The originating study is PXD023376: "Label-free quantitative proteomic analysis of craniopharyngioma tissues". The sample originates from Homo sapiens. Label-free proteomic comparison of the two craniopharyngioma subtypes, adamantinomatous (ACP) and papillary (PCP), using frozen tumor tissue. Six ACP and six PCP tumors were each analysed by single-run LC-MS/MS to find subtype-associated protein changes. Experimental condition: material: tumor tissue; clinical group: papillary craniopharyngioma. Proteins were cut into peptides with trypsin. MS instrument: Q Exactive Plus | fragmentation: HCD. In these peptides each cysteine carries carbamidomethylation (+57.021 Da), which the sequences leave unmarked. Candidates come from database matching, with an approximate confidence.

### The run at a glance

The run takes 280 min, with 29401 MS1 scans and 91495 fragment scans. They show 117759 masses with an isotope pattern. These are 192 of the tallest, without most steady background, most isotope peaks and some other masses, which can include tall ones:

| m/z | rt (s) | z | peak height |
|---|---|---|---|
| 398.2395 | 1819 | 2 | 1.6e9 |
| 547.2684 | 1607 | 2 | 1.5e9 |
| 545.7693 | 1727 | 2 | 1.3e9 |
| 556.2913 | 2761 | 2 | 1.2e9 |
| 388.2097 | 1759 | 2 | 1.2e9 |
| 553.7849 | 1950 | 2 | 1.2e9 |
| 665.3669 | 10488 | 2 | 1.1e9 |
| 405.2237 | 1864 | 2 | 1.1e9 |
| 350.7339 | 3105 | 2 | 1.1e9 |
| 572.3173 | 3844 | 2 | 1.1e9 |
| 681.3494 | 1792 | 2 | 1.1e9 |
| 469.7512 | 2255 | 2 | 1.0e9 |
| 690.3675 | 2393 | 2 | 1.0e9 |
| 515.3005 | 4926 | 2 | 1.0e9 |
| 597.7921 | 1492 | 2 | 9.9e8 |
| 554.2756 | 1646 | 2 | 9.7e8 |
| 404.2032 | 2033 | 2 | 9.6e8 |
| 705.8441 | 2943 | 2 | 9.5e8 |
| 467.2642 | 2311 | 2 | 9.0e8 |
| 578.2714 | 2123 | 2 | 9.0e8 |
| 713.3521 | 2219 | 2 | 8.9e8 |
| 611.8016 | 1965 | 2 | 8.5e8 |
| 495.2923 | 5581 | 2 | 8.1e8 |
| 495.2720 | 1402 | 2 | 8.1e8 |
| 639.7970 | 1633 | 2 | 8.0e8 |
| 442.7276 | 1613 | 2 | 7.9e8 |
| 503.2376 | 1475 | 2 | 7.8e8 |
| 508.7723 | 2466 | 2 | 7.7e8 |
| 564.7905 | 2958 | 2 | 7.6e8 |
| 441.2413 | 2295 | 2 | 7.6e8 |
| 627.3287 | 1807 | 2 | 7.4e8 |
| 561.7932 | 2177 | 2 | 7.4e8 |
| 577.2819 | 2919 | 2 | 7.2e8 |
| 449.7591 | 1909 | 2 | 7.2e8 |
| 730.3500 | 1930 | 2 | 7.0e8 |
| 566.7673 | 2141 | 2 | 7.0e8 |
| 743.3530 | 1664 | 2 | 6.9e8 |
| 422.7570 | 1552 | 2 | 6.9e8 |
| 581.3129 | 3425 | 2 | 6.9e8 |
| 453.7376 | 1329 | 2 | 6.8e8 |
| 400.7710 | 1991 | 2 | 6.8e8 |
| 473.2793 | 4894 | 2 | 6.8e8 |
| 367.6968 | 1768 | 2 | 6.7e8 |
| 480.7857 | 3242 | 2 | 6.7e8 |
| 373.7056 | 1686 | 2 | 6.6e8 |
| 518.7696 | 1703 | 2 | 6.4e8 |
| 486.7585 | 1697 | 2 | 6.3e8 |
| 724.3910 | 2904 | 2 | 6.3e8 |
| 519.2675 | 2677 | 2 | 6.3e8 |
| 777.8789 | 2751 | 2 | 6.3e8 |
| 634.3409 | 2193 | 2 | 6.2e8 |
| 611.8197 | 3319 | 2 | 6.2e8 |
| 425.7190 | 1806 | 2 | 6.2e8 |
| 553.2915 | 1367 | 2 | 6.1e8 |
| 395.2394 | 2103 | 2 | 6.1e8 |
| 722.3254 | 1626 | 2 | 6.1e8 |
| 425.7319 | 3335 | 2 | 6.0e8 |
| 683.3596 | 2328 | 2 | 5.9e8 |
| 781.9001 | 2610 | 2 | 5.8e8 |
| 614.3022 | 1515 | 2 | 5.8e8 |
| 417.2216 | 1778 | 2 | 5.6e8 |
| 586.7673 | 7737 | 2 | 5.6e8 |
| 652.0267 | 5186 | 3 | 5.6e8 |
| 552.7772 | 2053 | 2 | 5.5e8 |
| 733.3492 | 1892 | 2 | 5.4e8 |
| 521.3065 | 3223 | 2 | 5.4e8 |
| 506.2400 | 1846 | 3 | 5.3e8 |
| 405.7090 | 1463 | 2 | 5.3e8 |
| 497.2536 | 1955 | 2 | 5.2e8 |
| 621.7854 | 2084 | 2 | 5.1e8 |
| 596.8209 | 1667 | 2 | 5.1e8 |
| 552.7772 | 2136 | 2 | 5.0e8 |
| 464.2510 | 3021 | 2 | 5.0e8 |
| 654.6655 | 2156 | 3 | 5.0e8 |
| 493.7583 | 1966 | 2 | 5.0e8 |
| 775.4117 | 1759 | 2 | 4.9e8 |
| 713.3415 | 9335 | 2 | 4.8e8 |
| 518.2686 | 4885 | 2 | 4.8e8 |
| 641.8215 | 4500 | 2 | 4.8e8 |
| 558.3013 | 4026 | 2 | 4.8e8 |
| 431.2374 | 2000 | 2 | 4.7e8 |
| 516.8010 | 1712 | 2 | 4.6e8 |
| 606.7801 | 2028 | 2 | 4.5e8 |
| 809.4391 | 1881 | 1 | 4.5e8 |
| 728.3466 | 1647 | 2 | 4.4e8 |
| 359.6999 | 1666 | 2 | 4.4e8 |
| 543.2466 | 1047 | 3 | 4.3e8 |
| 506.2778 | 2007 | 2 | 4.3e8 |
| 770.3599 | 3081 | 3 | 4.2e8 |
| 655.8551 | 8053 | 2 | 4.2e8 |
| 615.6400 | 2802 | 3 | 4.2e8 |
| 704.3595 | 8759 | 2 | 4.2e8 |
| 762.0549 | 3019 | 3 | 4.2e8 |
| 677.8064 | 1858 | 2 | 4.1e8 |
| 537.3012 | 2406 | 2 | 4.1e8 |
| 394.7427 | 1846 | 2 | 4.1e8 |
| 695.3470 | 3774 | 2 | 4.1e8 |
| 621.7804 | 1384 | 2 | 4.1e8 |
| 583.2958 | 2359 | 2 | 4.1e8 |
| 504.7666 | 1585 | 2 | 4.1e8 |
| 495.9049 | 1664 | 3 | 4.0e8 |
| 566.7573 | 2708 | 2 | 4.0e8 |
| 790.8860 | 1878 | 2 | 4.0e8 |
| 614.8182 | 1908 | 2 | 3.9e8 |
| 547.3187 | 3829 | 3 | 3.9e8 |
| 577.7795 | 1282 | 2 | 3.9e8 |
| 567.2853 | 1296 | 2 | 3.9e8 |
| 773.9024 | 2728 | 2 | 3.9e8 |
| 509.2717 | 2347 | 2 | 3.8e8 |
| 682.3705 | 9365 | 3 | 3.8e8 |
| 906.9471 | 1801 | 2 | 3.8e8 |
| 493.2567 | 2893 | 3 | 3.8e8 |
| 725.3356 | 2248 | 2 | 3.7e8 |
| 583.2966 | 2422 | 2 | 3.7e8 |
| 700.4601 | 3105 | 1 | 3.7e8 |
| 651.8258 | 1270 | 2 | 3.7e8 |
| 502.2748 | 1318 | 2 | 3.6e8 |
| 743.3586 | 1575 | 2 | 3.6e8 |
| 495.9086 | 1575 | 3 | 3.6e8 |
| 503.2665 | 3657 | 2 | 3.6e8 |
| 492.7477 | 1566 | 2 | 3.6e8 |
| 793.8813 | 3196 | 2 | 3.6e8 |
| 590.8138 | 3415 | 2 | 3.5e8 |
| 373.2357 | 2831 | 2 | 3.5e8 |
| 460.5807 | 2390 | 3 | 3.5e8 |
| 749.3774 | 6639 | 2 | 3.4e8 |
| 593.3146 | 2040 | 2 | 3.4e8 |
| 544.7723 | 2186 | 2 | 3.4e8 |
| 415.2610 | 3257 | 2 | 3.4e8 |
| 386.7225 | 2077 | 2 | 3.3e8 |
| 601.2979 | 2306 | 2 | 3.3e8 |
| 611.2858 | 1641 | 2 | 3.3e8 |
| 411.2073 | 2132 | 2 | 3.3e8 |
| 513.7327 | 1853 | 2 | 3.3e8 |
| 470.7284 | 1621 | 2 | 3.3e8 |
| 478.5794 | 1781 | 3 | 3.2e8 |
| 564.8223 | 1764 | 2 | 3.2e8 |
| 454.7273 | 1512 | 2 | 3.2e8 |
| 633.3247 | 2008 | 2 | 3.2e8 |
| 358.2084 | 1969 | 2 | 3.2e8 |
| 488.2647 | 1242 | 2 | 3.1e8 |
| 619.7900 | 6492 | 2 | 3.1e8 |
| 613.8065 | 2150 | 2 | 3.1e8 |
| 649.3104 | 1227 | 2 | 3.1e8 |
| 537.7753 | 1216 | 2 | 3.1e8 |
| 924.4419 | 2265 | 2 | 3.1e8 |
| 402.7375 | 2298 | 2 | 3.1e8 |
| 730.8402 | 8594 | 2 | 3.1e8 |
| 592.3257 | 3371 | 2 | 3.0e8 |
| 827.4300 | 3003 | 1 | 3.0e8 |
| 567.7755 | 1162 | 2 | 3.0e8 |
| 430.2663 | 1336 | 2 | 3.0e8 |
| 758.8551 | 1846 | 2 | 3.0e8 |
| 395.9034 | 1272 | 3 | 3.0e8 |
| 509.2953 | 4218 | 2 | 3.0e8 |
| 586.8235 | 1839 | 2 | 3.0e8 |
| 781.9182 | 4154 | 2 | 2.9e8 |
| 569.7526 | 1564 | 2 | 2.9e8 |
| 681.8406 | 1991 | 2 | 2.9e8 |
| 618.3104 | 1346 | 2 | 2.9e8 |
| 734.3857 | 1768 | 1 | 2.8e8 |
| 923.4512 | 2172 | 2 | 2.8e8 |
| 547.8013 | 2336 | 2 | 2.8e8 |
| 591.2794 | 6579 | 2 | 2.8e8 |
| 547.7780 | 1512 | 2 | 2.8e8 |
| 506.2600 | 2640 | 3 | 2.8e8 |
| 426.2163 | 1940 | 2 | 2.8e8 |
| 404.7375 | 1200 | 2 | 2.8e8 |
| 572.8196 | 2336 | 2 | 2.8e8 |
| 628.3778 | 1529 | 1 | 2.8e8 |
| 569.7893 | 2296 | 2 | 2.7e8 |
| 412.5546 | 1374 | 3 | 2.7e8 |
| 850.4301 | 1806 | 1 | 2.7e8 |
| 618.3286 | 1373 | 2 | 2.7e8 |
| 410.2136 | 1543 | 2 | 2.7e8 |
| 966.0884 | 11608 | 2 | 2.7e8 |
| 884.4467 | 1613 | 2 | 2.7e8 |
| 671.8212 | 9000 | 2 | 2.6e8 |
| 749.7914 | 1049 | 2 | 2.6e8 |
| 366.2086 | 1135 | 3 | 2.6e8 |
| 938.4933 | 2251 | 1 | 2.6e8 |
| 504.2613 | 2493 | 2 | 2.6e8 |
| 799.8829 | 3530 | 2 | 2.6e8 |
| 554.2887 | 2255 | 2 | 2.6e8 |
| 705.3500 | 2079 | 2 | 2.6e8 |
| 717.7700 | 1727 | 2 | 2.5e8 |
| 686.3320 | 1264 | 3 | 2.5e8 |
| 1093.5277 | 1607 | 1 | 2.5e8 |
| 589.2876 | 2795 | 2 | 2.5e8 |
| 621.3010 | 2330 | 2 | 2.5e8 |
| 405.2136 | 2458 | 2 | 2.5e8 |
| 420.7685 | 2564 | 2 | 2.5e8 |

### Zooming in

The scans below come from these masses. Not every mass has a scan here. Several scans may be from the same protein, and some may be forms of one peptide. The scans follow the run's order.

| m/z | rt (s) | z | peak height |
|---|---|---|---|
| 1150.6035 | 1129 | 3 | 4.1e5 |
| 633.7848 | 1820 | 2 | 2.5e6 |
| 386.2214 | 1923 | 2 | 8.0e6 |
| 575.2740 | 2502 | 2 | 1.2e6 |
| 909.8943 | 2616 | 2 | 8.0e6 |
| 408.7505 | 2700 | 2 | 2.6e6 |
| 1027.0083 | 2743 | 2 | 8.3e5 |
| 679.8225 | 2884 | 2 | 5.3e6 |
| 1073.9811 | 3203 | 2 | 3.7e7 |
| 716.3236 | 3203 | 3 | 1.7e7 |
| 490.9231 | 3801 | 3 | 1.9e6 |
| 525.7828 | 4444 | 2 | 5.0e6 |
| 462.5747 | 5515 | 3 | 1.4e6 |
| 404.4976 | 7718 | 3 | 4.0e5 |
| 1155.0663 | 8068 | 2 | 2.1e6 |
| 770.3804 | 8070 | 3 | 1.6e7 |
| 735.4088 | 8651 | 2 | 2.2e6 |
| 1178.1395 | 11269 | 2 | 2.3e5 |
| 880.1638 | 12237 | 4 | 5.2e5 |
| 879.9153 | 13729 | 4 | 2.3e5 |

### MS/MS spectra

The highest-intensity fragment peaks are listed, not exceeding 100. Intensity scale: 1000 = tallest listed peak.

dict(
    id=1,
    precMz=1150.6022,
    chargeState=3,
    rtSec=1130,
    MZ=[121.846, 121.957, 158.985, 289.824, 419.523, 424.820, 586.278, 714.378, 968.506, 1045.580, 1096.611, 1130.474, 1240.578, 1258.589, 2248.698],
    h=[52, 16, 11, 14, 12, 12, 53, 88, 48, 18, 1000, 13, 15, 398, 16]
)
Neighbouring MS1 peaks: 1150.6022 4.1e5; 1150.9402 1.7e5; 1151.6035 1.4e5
Best match: no peptide assigned

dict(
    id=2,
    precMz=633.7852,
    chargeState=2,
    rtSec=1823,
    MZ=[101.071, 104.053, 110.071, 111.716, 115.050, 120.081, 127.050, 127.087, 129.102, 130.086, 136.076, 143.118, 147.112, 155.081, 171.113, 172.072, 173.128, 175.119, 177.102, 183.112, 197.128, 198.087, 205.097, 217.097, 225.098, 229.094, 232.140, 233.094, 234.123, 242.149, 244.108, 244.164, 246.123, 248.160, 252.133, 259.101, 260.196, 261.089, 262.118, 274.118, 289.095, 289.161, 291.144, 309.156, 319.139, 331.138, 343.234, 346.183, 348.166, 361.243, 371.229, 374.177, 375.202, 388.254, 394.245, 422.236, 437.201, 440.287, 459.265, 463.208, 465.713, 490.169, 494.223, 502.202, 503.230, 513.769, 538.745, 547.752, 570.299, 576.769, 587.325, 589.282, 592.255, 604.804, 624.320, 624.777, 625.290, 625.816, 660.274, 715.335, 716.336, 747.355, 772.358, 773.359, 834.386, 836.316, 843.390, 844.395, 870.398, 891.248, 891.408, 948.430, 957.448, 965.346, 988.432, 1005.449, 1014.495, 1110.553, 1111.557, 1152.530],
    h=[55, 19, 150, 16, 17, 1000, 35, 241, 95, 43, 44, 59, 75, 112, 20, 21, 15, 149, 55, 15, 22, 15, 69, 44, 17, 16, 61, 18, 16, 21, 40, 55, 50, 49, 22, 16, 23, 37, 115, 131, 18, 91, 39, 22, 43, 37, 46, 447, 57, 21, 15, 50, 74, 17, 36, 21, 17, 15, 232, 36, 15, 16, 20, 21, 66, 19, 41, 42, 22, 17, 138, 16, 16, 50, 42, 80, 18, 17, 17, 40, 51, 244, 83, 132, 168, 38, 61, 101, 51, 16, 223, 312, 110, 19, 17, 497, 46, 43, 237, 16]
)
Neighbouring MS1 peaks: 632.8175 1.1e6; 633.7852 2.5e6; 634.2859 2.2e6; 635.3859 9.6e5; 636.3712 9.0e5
Best match: GGFGGGSCQLGGGR - 0.99
Protein: Keratin, type I cytoskeletal 13 (KRT13, P13646) (or a close relative)
Fragment ions: {"Imm-F": 120.081, "y11": 1005.449, "y4": 346.183, "y10": 948.430, "y7": 747.355, "y5": 459.265, "y9": 891.408, "y8": 834.386, "y1": 175.119, "y6": 587.325, "b3": 262.118, "y3": 289.161, "p-H2O²⁺": 624.777, "int GF": 205.097, "y11²⁺": 503.230, "y2": 232.140, "int LG-CO": 143.118, "Imm-Q": 101.071, "int GF-CO": 177.102, "y7²⁺": 374.177, "b4": 319.139, "b3-H2O": 244.108, "a4": 291.144, "y6-NH3": 570.299, "int QL": 242.149, "b7-H2O": 502.202, "int GGG": 172.072, "y11-H2O²⁺": 494.223, "int LG": 171.113, "int CQ": 289.095, "y12²⁺": 576.769, "y9-H2O²⁺": 437.201, "y11-NH3": 988.432, "b2": 115.050, "a3": 234.123, "int GGGS": 259.101, "y12": 1152.530, "y10-H2O²⁺": 465.713}

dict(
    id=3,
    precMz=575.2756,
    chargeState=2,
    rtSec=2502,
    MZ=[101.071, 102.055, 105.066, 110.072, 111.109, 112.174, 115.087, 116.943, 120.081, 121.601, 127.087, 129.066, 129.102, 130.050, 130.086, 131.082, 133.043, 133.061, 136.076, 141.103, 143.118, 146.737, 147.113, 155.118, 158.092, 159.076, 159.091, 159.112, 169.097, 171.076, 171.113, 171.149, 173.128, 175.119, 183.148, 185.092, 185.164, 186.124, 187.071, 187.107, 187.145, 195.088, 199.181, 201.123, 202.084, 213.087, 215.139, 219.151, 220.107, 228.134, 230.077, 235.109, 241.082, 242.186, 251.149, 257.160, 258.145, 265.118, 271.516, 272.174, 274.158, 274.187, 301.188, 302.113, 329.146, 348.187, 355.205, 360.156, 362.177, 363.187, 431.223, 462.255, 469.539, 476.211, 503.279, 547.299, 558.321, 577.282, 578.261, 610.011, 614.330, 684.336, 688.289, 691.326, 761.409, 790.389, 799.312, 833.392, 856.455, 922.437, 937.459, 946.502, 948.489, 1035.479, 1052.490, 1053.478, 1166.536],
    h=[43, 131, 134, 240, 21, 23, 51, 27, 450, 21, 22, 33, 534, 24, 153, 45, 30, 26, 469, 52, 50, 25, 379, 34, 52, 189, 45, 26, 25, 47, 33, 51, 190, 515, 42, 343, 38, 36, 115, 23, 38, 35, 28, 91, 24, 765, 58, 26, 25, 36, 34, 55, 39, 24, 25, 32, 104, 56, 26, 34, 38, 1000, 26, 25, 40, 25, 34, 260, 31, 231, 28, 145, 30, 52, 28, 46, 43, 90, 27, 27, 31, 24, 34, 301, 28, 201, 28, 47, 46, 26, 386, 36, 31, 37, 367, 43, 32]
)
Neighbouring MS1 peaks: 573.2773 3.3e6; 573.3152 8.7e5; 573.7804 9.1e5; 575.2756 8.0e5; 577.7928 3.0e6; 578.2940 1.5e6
Best match: PDFVNDVSEK - 0.99
Protein: Src substrate cortactin (CTTN, Q14247)
Fragment ions: {"b2": 213.087, "y1-H2O": 129.102, "Imm-F": 120.081, "y8": 937.459, "y1": 147.113, "y9": 1052.490, "a2": 185.092, "y6": 691.326, "b3": 360.156, "y3": 363.187, "y7": 790.389, "y1-NH3": 130.086, "y4": 462.255, "Imm-E": 102.055, "y2-H2O": 258.145, "y5": 577.282, "int DFVN": 476.211, "int VND": 329.146, "int ND": 230.077, "b6": 688.289, "int VS-CO": 159.112, "int VS-H2O": 169.097, "int ND-CO": 202.084, "int VS": 187.107}

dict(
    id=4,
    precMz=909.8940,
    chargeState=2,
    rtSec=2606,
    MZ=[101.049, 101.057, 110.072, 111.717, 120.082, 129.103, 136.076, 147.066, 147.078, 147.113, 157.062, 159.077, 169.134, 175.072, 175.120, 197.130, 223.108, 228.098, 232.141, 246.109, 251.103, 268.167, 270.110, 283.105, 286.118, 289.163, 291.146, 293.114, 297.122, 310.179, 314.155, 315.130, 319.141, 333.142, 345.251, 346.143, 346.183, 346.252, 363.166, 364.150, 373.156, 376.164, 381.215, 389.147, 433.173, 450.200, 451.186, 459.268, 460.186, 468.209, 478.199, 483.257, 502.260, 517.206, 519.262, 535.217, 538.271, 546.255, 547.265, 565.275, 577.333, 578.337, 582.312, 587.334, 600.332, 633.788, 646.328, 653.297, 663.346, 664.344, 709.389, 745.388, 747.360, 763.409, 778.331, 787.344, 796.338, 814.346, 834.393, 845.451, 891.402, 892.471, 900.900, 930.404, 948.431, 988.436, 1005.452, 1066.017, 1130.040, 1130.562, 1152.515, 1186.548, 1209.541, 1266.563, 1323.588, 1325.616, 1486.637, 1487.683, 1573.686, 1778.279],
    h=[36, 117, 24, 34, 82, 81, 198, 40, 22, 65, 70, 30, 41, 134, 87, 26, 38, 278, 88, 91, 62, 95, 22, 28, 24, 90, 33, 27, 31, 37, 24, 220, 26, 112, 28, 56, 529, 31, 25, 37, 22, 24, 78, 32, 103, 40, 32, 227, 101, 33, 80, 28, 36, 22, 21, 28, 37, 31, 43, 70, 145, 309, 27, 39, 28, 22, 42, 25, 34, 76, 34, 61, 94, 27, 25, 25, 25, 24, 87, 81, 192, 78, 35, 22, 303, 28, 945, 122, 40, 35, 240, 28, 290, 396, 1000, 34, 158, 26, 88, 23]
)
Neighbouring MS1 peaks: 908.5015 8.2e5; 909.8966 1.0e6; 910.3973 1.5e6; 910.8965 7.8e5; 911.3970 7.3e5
Compared with scan 2, the neutral mass is about 552.22 Da heavier. Shared peaks include that scan's y5, y6, y7, y8, y9, y10, y11 and y12. Shifted by that mass: that scan's b3 to 814.346 (b9 here).
Best match: SSASYGGGFGGGSCQLGGGR - 0.99
Protein: Keratin, type I cytoskeletal 13 (KRT13, P13646) (or a close relative)
Fragment ions: {"y15": 1323.588, "y11": 1005.452, "y4": 346.183, "y14": 1266.563, "y10": 948.431, "y13": 1209.541, "b3-H2O": 228.098, "y12": 1152.515, "y5": 459.268, "b4-H2O": 315.130, "Imm-Y": 136.076, "y9": 891.402, "y16": 1486.637, "b2": 175.072, "b4": 333.142, "y7": 747.360, "b3": 246.109, "y3": 289.163, "y17": 1573.686, "y2": 232.141, "y8": 834.393, "y1": 175.120, "Imm-F": 120.082, "b5-H2O": 478.199, "b2-H2O": 157.062, "int SY": 251.103, "y6": 587.334, "int SY-CO": 223.108, "p-H2O²⁺": 900.900, "int SA": 159.077, "b6-H2O": 535.217, "y11-NH3": 988.436, "int GGGF": 319.141, "y17-H2O²⁺": 778.331, "y15-H2O²⁺": 653.297, "y17²⁺": 787.344, "b9-H2O": 796.338, "b9": 814.346, "y14²⁺": 633.788, "a2": 147.078}

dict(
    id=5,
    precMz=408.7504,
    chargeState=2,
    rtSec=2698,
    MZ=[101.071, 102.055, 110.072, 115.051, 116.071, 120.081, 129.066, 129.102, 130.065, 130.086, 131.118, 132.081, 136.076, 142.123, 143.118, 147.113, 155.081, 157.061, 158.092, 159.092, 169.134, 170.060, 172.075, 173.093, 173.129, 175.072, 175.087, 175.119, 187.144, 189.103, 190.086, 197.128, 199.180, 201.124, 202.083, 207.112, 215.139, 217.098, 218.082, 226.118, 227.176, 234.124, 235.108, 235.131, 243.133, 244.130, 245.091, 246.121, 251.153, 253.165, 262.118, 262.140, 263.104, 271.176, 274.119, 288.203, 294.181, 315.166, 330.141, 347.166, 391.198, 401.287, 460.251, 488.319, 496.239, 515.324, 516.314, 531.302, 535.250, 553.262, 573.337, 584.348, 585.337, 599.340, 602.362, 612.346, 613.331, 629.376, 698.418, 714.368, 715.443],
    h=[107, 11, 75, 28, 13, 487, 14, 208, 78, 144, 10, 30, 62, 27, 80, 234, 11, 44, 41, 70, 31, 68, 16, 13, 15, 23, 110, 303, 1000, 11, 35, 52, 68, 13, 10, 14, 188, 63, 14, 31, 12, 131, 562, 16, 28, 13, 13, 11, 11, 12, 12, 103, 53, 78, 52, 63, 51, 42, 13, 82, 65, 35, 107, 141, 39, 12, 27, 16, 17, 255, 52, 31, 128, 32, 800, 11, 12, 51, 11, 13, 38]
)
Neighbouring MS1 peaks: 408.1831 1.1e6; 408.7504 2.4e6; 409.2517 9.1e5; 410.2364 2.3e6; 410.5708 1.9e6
Best match: TLNSLLR - 0.99
Protein: Protein bicaudal D homolog 2 (BICD2, Q8TD16)
Fragment ions: {"a2": 187.144, "y5": 602.362, "y1": 175.119, "b2": 215.139, "y4": 488.319, "y5-NH3": 585.337, "y2-NH3": 271.176, "int LL-CO": 199.180, "y2": 288.203, "b2-H2O": 197.128, "int LNS": 315.166, "y1-NH3": 158.092, "y6": 715.443, "y3": 401.287, "y5-H2O": 584.348, "int SL-CO": 173.129, "int SL": 201.124, "int LL": 227.176, "y6-NH3": 698.418, "int NS": 202.083}

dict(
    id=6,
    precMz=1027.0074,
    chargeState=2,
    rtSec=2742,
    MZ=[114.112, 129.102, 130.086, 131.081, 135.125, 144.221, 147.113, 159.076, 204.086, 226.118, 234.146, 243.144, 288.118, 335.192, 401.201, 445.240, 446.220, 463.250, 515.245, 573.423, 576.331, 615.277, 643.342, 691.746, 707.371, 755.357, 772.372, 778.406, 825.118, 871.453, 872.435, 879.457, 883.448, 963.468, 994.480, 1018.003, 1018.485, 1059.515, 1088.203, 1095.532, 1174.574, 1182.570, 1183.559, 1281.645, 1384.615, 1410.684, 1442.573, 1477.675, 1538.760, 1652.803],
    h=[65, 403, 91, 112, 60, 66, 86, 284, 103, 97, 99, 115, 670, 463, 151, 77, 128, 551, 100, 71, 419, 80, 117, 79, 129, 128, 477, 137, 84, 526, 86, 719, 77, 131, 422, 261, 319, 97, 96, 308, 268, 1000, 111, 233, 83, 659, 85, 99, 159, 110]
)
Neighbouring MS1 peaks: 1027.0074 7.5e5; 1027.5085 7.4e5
Best match: SAELNKEVSTN[Deamidated]TAMIQTSK - 0.99
Protein: Keratin, type I cytoskeletal 13 (KRT13, P13646) (or a close relative)
Fragment ions: {"y11": 1182.570, "y8": 879.457, "b3": 288.118, "y13": 1410.684, "y4": 463.250, "b8": 871.453, "b7": 772.372, "y3": 335.192, "y9": 994.480, "y5": 576.331, "y1-H2O": 129.102, "p-NH3²⁺": 1018.485, "y10": 1095.532, "b2": 159.076, "b11": 1174.574, "p-H2O²⁺": 1018.003, "y12": 1281.645, "y14": 1538.760, "b4": 401.201, "y7": 778.406, "y6": 707.371, "y4-NH3": 446.220, "b7-NH3": 755.357, "b6": 643.342, "int NK": 243.144, "a2": 131.081, "y15": 1652.803, "b5": 515.245, "y2": 234.146, "b14": 1477.675, "b10": 1059.515, "y1-NH3": 130.086, "y1": 147.113, "y16²⁺": 883.448, "y4-H2O": 445.240}

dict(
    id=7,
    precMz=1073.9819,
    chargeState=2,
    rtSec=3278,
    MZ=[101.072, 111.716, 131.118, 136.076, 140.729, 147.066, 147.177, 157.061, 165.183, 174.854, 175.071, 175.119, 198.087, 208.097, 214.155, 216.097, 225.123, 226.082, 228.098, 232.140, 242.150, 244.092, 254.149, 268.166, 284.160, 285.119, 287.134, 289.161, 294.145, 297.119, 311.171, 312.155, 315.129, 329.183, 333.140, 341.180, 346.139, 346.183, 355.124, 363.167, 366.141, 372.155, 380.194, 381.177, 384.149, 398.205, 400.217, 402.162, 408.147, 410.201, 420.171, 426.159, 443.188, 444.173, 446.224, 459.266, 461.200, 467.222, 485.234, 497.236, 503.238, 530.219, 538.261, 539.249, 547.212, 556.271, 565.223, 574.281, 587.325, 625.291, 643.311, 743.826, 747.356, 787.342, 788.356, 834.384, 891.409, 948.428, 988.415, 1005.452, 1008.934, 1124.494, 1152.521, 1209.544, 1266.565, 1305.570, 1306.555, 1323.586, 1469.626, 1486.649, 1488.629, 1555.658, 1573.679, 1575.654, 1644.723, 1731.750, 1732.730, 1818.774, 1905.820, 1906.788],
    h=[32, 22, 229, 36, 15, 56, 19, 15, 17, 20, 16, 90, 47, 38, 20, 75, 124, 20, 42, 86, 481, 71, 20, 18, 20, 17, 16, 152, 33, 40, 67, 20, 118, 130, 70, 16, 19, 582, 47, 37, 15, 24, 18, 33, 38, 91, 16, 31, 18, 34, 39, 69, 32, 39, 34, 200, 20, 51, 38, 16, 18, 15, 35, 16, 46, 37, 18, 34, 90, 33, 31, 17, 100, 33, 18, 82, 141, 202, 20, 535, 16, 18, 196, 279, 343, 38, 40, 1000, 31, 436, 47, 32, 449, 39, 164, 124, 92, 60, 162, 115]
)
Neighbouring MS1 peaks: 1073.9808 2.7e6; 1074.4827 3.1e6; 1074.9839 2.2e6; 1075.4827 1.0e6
Relative to scan 4, this peptide measures about 328.18 Da heavier. The peaks in common include that scan's y11, y12, y13, y14, y15, y16, y17 and y17²⁺. Shifted by that mass: scan 4's b3 to 574.281 (b6 here).
Best match: LQSSSASYGGGFGGGSCQLGGGR - 0.99
Protein: Keratin, type I cytoskeletal 13 (KRT13, P13646) (or a close relative)
Fragment ions: {"y15": 1323.586, "y4": 346.183, "y11": 1005.452, "b2": 242.150, "y17": 1573.679, "y16": 1486.649, "y14": 1266.565, "y13": 1209.544, "y10": 948.428, "y5": 459.266, "y12": 1152.521, "y18": 1644.723, "y21": 1905.820, "y3": 289.161, "y9": 891.409, "b3": 329.183, "y19": 1731.750, "b2-NH3": 225.123, "y7": 747.356, "b4-H2O": 398.205, "y1": 175.119, "y6": 587.325, "y2": 232.140, "y8": 834.384, "int QS": 216.097, "int SSSA": 333.140, "b3-H2O": 311.171, "y20": 1818.774, "int QS-H2O": 198.087, "y15-NH3": 1306.555, "y15-H2O": 1305.570, "b5-H2O": 485.234, "b6-H2O": 556.271, "Imm-Y": 136.076, "b6": 574.281, "y17²⁺": 787.342, "Imm-Q": 101.072, "y17-H2O": 1555.658, "y16-NH3": 1469.626, "b3-NH3": 312.155, "a2": 214.155, "b12-H2O": 1124.494, "y16²⁺": 743.826, "y22-NH3²⁺": 1008.934, "int SS": 175.071, "int SS-H2O": 157.061}

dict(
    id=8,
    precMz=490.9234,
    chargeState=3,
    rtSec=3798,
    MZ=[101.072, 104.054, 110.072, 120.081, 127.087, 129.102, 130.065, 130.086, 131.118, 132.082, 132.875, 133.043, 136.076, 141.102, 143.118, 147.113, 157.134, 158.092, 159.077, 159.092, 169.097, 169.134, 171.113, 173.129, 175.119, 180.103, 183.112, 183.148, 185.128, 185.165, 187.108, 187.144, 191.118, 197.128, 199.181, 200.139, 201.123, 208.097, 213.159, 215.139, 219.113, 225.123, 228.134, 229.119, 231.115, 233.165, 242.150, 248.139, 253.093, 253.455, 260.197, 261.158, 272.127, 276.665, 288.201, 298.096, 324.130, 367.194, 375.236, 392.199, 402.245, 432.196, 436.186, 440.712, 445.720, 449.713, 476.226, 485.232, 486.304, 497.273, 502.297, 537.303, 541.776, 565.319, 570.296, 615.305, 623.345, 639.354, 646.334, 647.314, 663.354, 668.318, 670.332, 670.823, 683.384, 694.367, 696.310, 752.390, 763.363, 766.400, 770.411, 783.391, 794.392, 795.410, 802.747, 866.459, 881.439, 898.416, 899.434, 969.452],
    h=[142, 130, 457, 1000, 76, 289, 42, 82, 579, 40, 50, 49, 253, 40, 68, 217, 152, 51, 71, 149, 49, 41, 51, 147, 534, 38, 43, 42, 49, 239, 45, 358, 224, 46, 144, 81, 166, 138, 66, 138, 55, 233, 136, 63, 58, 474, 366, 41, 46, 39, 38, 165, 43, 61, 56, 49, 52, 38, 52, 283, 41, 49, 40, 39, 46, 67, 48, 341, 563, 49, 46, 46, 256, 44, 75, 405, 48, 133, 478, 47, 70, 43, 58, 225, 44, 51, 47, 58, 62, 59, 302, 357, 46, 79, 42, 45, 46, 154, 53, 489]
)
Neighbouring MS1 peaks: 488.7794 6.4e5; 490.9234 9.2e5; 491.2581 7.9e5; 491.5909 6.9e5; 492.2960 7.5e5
Best match: LQFIADHCPTLR - 0.99
Protein: COP9 signalosome complex subunit 1 (GPS1, Q13098)
Fragment ions: {"Imm-F": 120.081, "y4": 486.304, "y1": 175.119, "y8": 969.452, "y5": 646.334, "int FI-CO": 233.165, "Imm-H": 110.072, "y10²⁺": 615.305, "b2": 242.150, "int TL-CO": 187.144, "y6": 783.391, "y8²⁺": 485.232, "y6²⁺": 392.199, "y9²⁺": 541.776, "b2-NH3": 225.123, "y11-NH3²⁺": 670.823, "int FI": 261.158, "y7": 898.416, "int IA-CO": 157.134, "Imm-Q": 101.072, "int TL": 215.139, "y7²⁺": 449.713, "y11-H2O²⁺": 670.332, "y2": 288.201, "int ADH": 324.130, "y1-NH3": 158.092, "int HC": 298.096, "int IA": 185.128, "Imm-C(cam)": 133.043, "y8-H2O²⁺": 476.226, "int DH": 253.093, "b4": 502.297, "int TL-H2O": 197.128, "y7-H2O²⁺": 440.712}

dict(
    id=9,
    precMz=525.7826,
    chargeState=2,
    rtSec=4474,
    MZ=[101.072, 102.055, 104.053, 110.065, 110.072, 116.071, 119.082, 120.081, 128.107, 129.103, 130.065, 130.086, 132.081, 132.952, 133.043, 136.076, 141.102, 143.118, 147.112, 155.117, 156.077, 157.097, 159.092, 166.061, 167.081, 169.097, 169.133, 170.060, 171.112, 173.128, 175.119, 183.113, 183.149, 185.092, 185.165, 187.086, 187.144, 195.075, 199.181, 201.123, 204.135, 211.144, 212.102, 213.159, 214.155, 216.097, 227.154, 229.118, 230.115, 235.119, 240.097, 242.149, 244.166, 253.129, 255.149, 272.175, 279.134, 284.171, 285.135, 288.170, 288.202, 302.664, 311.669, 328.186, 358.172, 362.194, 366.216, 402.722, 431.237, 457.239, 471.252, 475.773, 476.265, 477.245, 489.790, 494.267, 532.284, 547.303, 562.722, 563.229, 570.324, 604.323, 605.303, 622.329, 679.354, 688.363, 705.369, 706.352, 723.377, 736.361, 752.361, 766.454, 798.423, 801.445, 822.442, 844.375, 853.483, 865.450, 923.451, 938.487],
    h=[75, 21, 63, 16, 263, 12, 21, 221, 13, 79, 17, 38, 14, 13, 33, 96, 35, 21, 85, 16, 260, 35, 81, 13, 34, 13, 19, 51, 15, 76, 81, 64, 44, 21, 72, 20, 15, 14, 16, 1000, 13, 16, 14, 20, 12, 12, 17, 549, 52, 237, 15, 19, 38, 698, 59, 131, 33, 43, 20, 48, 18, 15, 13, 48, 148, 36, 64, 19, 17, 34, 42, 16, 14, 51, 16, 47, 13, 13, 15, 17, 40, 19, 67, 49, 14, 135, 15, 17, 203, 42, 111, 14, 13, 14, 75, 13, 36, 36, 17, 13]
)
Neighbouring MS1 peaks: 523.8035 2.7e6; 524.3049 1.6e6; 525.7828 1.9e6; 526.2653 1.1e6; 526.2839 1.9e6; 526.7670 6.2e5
Best match: DLVTQQLPH - 0.99
Protein: Protein S100-A14 (S100A14, Q9HCY8)
Fragment ions: {"a2": 201.123, "y2": 253.129, "b2": 229.118, "Imm-H": 110.072, "y1": 156.077, "y2-H2O": 235.119, "y6": 723.377, "int TQQ": 358.172, "y7": 822.442, "Imm-Q": 101.072, "int LV-CO": 185.165, "y5-NH3": 605.303, "y3": 366.216, "int TQ": 230.115, "y4-NH3": 477.245, "y5": 622.329, "b3": 328.186, "y4": 494.267, "int LP-CO": 183.149, "int TQQL": 471.252, "y6²⁺": 362.194, "int VTQQ": 457.239, "int LV": 213.159, "int QL": 242.149, "y7-H2O²⁺": 402.722, "y6-NH3": 706.352, "int LP": 211.144, "y6-H2O": 705.369, "int TQ-H2O": 212.102, "y4-H2O": 476.265, "y5²⁺": 311.669, "b7": 798.423, "int QL-CO": 214.155}

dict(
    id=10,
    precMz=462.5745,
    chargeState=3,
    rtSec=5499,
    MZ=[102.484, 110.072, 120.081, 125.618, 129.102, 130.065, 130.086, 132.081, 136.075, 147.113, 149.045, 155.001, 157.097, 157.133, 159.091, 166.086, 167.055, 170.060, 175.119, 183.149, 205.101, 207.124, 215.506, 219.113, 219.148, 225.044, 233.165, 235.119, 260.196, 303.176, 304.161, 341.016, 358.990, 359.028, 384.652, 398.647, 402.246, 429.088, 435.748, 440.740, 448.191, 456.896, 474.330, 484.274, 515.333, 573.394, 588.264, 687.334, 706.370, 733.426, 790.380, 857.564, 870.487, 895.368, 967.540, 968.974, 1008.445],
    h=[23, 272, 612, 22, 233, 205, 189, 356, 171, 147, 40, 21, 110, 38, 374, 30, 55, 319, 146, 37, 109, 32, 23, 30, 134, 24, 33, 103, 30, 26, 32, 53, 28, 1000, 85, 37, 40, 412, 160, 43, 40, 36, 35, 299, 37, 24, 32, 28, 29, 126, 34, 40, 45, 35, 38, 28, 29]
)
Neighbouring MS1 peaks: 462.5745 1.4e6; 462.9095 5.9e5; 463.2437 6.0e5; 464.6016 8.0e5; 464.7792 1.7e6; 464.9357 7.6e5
Best match: WTMPHCVLTLK - 0.99
Protein: Lysophospholipid acyltransferase 5 (LPCAT3, Q6P1A2)
Fragment ions: {"Imm-W": 159.091, "y8²⁺": 484.274, "Imm-H": 110.072, "y1-H2O": 129.102, "y1-NH3": 130.086, "y7²⁺": 435.748, "y1": 147.113, "y6": 733.426, "y7": 870.487, "y8": 967.540, "p-NH3³⁺": 456.896, "y4": 474.330, "y2": 260.196, "y5": 573.394}

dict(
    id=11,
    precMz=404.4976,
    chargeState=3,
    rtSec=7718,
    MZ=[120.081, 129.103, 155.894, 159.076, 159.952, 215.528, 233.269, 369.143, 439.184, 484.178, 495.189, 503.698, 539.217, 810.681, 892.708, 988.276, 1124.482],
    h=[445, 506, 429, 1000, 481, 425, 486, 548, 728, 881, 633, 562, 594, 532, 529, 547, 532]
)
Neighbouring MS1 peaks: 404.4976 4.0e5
Best match: DDFPELCCR - 0.60; or anything else - 0.40
Protein: Serine/threonine-protein kinase ATR (ATR, Q13535), if the peptide is right
Fragment ions: {"y3": 495.189, "Imm-F": 120.081}

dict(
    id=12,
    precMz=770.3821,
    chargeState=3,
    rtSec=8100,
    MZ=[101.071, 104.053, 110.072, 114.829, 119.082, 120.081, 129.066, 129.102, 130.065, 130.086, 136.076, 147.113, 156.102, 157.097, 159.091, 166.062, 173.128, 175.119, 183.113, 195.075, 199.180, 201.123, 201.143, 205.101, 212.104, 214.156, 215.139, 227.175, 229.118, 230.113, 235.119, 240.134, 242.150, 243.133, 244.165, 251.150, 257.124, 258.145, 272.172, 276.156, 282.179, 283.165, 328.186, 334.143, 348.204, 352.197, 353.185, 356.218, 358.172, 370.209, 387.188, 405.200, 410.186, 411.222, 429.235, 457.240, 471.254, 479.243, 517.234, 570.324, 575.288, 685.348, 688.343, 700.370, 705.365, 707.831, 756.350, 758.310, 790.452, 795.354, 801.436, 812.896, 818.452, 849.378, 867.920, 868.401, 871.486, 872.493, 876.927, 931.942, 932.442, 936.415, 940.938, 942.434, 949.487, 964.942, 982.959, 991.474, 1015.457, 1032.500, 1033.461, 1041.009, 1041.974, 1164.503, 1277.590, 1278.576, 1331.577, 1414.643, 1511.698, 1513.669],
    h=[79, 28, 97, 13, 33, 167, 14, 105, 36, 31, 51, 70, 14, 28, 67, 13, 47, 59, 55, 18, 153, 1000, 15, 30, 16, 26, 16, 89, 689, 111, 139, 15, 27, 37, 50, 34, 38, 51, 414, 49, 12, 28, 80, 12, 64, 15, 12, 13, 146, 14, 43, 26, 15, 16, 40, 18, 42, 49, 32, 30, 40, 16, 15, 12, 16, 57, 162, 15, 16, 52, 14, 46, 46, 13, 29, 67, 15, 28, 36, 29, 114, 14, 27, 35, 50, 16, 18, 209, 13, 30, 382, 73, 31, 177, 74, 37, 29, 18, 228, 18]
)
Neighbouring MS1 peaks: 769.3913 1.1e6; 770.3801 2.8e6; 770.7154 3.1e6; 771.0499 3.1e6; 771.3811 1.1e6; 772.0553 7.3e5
Against scan 9, this peptide measures about 1258.57 Da heavier. Shared peaks include scan 9's b2 and b3. Moved by the same mass, divided by the ion's charge: scan 9's y1 to 1414.643 (y12 here), y2 to 1511.698 (y13 here), y6²⁺ to 991.474 (y17²⁺ here).
Best match: DLVTQQLPHLMPSNCGLEEK - 0.99
Protein: Protein S100-A14 (S100A14, Q9HCY8)
Fragment ions: {"a2": 201.123, "b2": 229.118, "y9": 1033.461, "y13": 1511.698, "y17²⁺": 991.474, "y10": 1164.503, "y13²⁺": 756.350, "int TQQ": 358.172, "int PH": 235.119, "y16-NH3²⁺": 932.442, "int TQ": 230.113, "y1-H2O": 129.102, "Imm-H": 110.072, "b3": 328.186, "Imm-Q": 101.071, "y11": 1277.590, "y18²⁺": 1041.009, "y1": 147.113, "y15-NH3²⁺": 868.401, "int LPH": 348.204, "y12²⁺": 707.831, "y2-H2O": 258.145, "y2": 276.156, "int PHLM": 479.243, "y14²⁺": 812.896, "y3-H2O": 387.188, "int TQQL": 471.254, "b4": 429.235, "int QQ": 257.124, "int LE": 243.133, "y15²⁺": 876.927, "int HL": 251.150, "y9²⁺": 517.234, "y1-NH3": 130.086, "y18-NH3²⁺": 1032.500, "b15²⁺": 867.920, "y16-H2O²⁺": 931.942, "Imm-M": 104.053, "int QL": 242.150, "y3": 405.200, "int QL-CO": 214.156, "y17-NH3²⁺": 982.959, "int VTQQ": 457.240, "y12": 1414.643, "b6": 685.348, "int LE-CO": 215.139, "b4-H2O": 411.222, "int TQ-H2O": 212.104, "int QQL": 370.209, "y8": 936.415, "y9-H2O": 1015.457, "y7": 849.378}

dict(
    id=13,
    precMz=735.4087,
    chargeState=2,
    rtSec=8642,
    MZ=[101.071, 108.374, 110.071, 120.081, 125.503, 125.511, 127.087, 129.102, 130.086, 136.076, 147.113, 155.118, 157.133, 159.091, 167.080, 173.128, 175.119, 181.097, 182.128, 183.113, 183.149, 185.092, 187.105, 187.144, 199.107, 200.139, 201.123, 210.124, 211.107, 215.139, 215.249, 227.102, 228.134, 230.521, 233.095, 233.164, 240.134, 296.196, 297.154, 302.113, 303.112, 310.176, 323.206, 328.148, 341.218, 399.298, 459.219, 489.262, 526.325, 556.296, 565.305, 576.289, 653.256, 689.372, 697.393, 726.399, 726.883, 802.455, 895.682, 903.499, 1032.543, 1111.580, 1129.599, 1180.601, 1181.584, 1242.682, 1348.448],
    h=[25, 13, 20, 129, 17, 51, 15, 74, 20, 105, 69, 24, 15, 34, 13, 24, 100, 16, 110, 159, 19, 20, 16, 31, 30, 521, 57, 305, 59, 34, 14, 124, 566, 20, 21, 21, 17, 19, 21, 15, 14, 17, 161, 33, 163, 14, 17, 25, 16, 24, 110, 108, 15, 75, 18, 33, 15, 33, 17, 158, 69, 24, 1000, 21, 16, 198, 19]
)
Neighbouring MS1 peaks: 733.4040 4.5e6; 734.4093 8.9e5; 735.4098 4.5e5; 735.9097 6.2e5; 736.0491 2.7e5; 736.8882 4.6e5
Best match: QVIPETLLSWQR - 0.99
Protein: Phospholipase B-like 1 (PLBD1, Q6P4A8)
Fragment ions: {"y9": 1129.599, "b2": 228.134, "a2": 200.139, "b2-H2O": 210.124, "y10": 1242.682, "b3": 341.218, "b3-H2O": 323.206, "int LS-H2O": 183.113, "y7": 903.499, "int PE": 227.102, "y9²⁺": 565.305, "y4": 576.289, "y1": 175.119, "y5": 689.372, "y8": 1032.543, "b2-NH3": 211.107, "int LS": 201.123, "Imm-W": 159.091, "int TL": 215.139, "y6": 802.455, "int PET": 328.148, "p-H2O²⁺": 726.399, "int TL-CO": 187.144, "int PE-CO": 199.107, "y3": 489.262, "a1": 101.071, "int LS-CO": 173.128, "y9-H2O": 1111.580, "y9-H2O²⁺": 556.296}

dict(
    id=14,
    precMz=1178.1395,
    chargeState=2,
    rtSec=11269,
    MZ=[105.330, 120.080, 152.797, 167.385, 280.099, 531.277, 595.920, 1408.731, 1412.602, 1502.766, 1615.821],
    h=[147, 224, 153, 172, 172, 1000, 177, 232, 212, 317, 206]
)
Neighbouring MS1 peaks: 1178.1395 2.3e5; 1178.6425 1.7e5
Best match: no confident match

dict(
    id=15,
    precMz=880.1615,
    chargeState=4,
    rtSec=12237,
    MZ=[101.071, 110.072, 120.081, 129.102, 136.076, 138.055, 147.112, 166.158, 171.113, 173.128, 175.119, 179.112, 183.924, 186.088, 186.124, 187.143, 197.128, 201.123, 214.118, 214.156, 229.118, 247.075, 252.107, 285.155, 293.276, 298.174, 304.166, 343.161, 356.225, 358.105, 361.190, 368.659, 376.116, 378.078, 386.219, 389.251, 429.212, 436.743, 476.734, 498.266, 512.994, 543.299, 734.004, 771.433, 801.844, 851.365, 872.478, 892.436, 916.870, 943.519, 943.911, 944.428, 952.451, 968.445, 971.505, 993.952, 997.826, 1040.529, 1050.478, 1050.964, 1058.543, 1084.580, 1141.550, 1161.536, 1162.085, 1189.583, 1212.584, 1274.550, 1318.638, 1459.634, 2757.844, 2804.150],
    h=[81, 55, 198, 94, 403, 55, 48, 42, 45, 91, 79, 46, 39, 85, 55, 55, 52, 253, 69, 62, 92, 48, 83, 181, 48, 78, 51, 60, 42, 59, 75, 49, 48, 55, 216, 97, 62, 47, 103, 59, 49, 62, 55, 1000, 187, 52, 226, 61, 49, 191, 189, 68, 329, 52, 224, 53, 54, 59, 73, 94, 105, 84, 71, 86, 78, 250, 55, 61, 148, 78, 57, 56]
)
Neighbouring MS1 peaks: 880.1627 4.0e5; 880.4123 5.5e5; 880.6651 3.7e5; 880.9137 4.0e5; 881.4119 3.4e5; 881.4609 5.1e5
Best match: NHEEEMKEFSNQVVGQVN[Deamidated]VEMDATPGIDLTR - 0.65; or NHEEEMKEFSNQVVGQVNVEMDATPGIDLTR via the M+1 peak - 0.15; or anything else - 0.20
Protein: Keratin, type I cytoskeletal 13 (KRT13, P13646) (or a close relative)
Fragment ions (first sequence): {"y7": 771.433, "int VE-CO": 201.123, "y11": 1189.583, "y8": 872.478, "y7²⁺": 386.219, "Imm-F": 120.081, "y9": 943.519, "b16²⁺": 943.911, "b13²⁺": 801.844, "int VGQ": 285.155, "y12": 1318.638, "y10": 1058.543, "y3": 389.251, "b18²⁺": 1050.964, "int VE": 229.118, "int GQ": 186.088, "b2": 252.107, "Imm-Q": 101.071, "y1": 175.119, "int QVN[Deamidated]": 343.161, "int EMD-H2O": 358.105, "y10-H2O": 1040.529, "b19³⁺": 734.004, "y3-H2O²⁺": 186.124, "Imm-H": 110.072, "b14²⁺": 851.365, "int EMD": 376.116, "int MD": 247.075, "y8²⁺": 436.743, "int GI": 171.113}

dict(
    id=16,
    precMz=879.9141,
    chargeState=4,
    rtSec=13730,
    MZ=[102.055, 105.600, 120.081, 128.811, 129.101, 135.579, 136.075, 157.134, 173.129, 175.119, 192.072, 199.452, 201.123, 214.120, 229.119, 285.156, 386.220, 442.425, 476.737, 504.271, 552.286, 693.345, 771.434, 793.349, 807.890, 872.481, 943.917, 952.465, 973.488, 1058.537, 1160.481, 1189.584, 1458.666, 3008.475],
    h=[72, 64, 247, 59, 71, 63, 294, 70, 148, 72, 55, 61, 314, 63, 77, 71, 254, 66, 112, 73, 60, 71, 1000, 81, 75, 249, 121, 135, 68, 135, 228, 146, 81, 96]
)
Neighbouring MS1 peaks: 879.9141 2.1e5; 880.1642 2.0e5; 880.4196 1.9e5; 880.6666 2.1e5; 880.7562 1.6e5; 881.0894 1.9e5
Best match: NHEEEMKEFSNQVVGQVNVEMDATPGIDLTR - 0.60; or anything else - 0.40
Protein: Keratin, type I cytoskeletal 13 (KRT13, P13646) (or a close relative), if the peptide is right
Fragment ions: {"y7": 771.434, "int VE-CO": 201.123, "y7²⁺": 386.220, "y8": 872.481, "Imm-F": 120.081, "y11": 1189.584, "y10": 1058.537, "b16²⁺": 943.917, "int VE": 229.119, "y4": 504.271, "y1": 175.119, "Imm-E": 102.055, "int VGQ": 285.156, "int VN": 214.120}

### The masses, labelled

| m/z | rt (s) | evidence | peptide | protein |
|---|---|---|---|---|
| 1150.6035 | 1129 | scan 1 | unknown | - |
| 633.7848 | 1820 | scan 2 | GGFGGGSCQLGGGR | KRT13 (or a close relative) |
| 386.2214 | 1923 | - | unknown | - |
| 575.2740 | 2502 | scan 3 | PDFVNDVSEK | CTTN |
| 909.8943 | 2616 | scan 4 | SSASYGGGFGGGSCQLGGGR | KRT13 (or a close relative) |
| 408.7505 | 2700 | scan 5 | TLNSLLR | BICD2 |
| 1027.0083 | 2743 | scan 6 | SAELNKEVSTN[Deamidated]TAMIQTSK | KRT13 (or a close relative) |
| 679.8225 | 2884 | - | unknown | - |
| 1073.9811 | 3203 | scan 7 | LQSSSASYGGGFGGGSCQLGGGR | KRT13 (or a close relative) |
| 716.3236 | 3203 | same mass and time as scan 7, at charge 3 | LQSSSASYGGGFGGGSCQLGGGR | KRT13 (or a close relative) |
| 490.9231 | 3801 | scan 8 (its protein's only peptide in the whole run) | LQFIADHCPTLR | GPS1 (rests on one peptide) |
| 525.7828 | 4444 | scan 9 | DLVTQQLPH | S100A14 |
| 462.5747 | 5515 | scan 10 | WTMPHCVLTLK | LPCAT3 |
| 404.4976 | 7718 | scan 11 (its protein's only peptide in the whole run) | DDFPELCCR (uncertain) | ATR, if the peptide is right (rests on one peptide) |
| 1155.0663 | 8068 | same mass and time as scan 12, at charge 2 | DLVTQQLPHLMPSNCGLEEK | S100A14 |
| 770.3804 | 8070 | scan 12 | DLVTQQLPHLMPSNCGLEEK | S100A14 |
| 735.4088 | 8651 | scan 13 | QVIPETLLSWQR | PLBD1 |
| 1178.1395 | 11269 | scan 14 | unknown | - |
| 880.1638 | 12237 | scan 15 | NHEEEMKEFSNQVVGQVN[Deamidated]VEMDATPGIDLTR (modification uncertain) | KRT13 (or a close relative) |
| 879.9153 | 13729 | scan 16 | NHEEEMKEFSNQVVGQVNVEMDATPGIDLTR (uncertain) | KRT13 (or a close relative), if the peptide is right |

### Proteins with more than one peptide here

- Scans 2, 4, 6, 7 and 15: 5 peptides of Keratin, type I cytoskeletal 13 (KRT13, P13646). These scans cover residues 5-27, 242-272 and 300-318 of its 458 residues. Scan 16 may belong here too.
- Scans 9 and 12: 2 peptides of Protein S100-A14 (S100A14, Q9HCY8). These scans cover residues 48-67 of its 104 residues.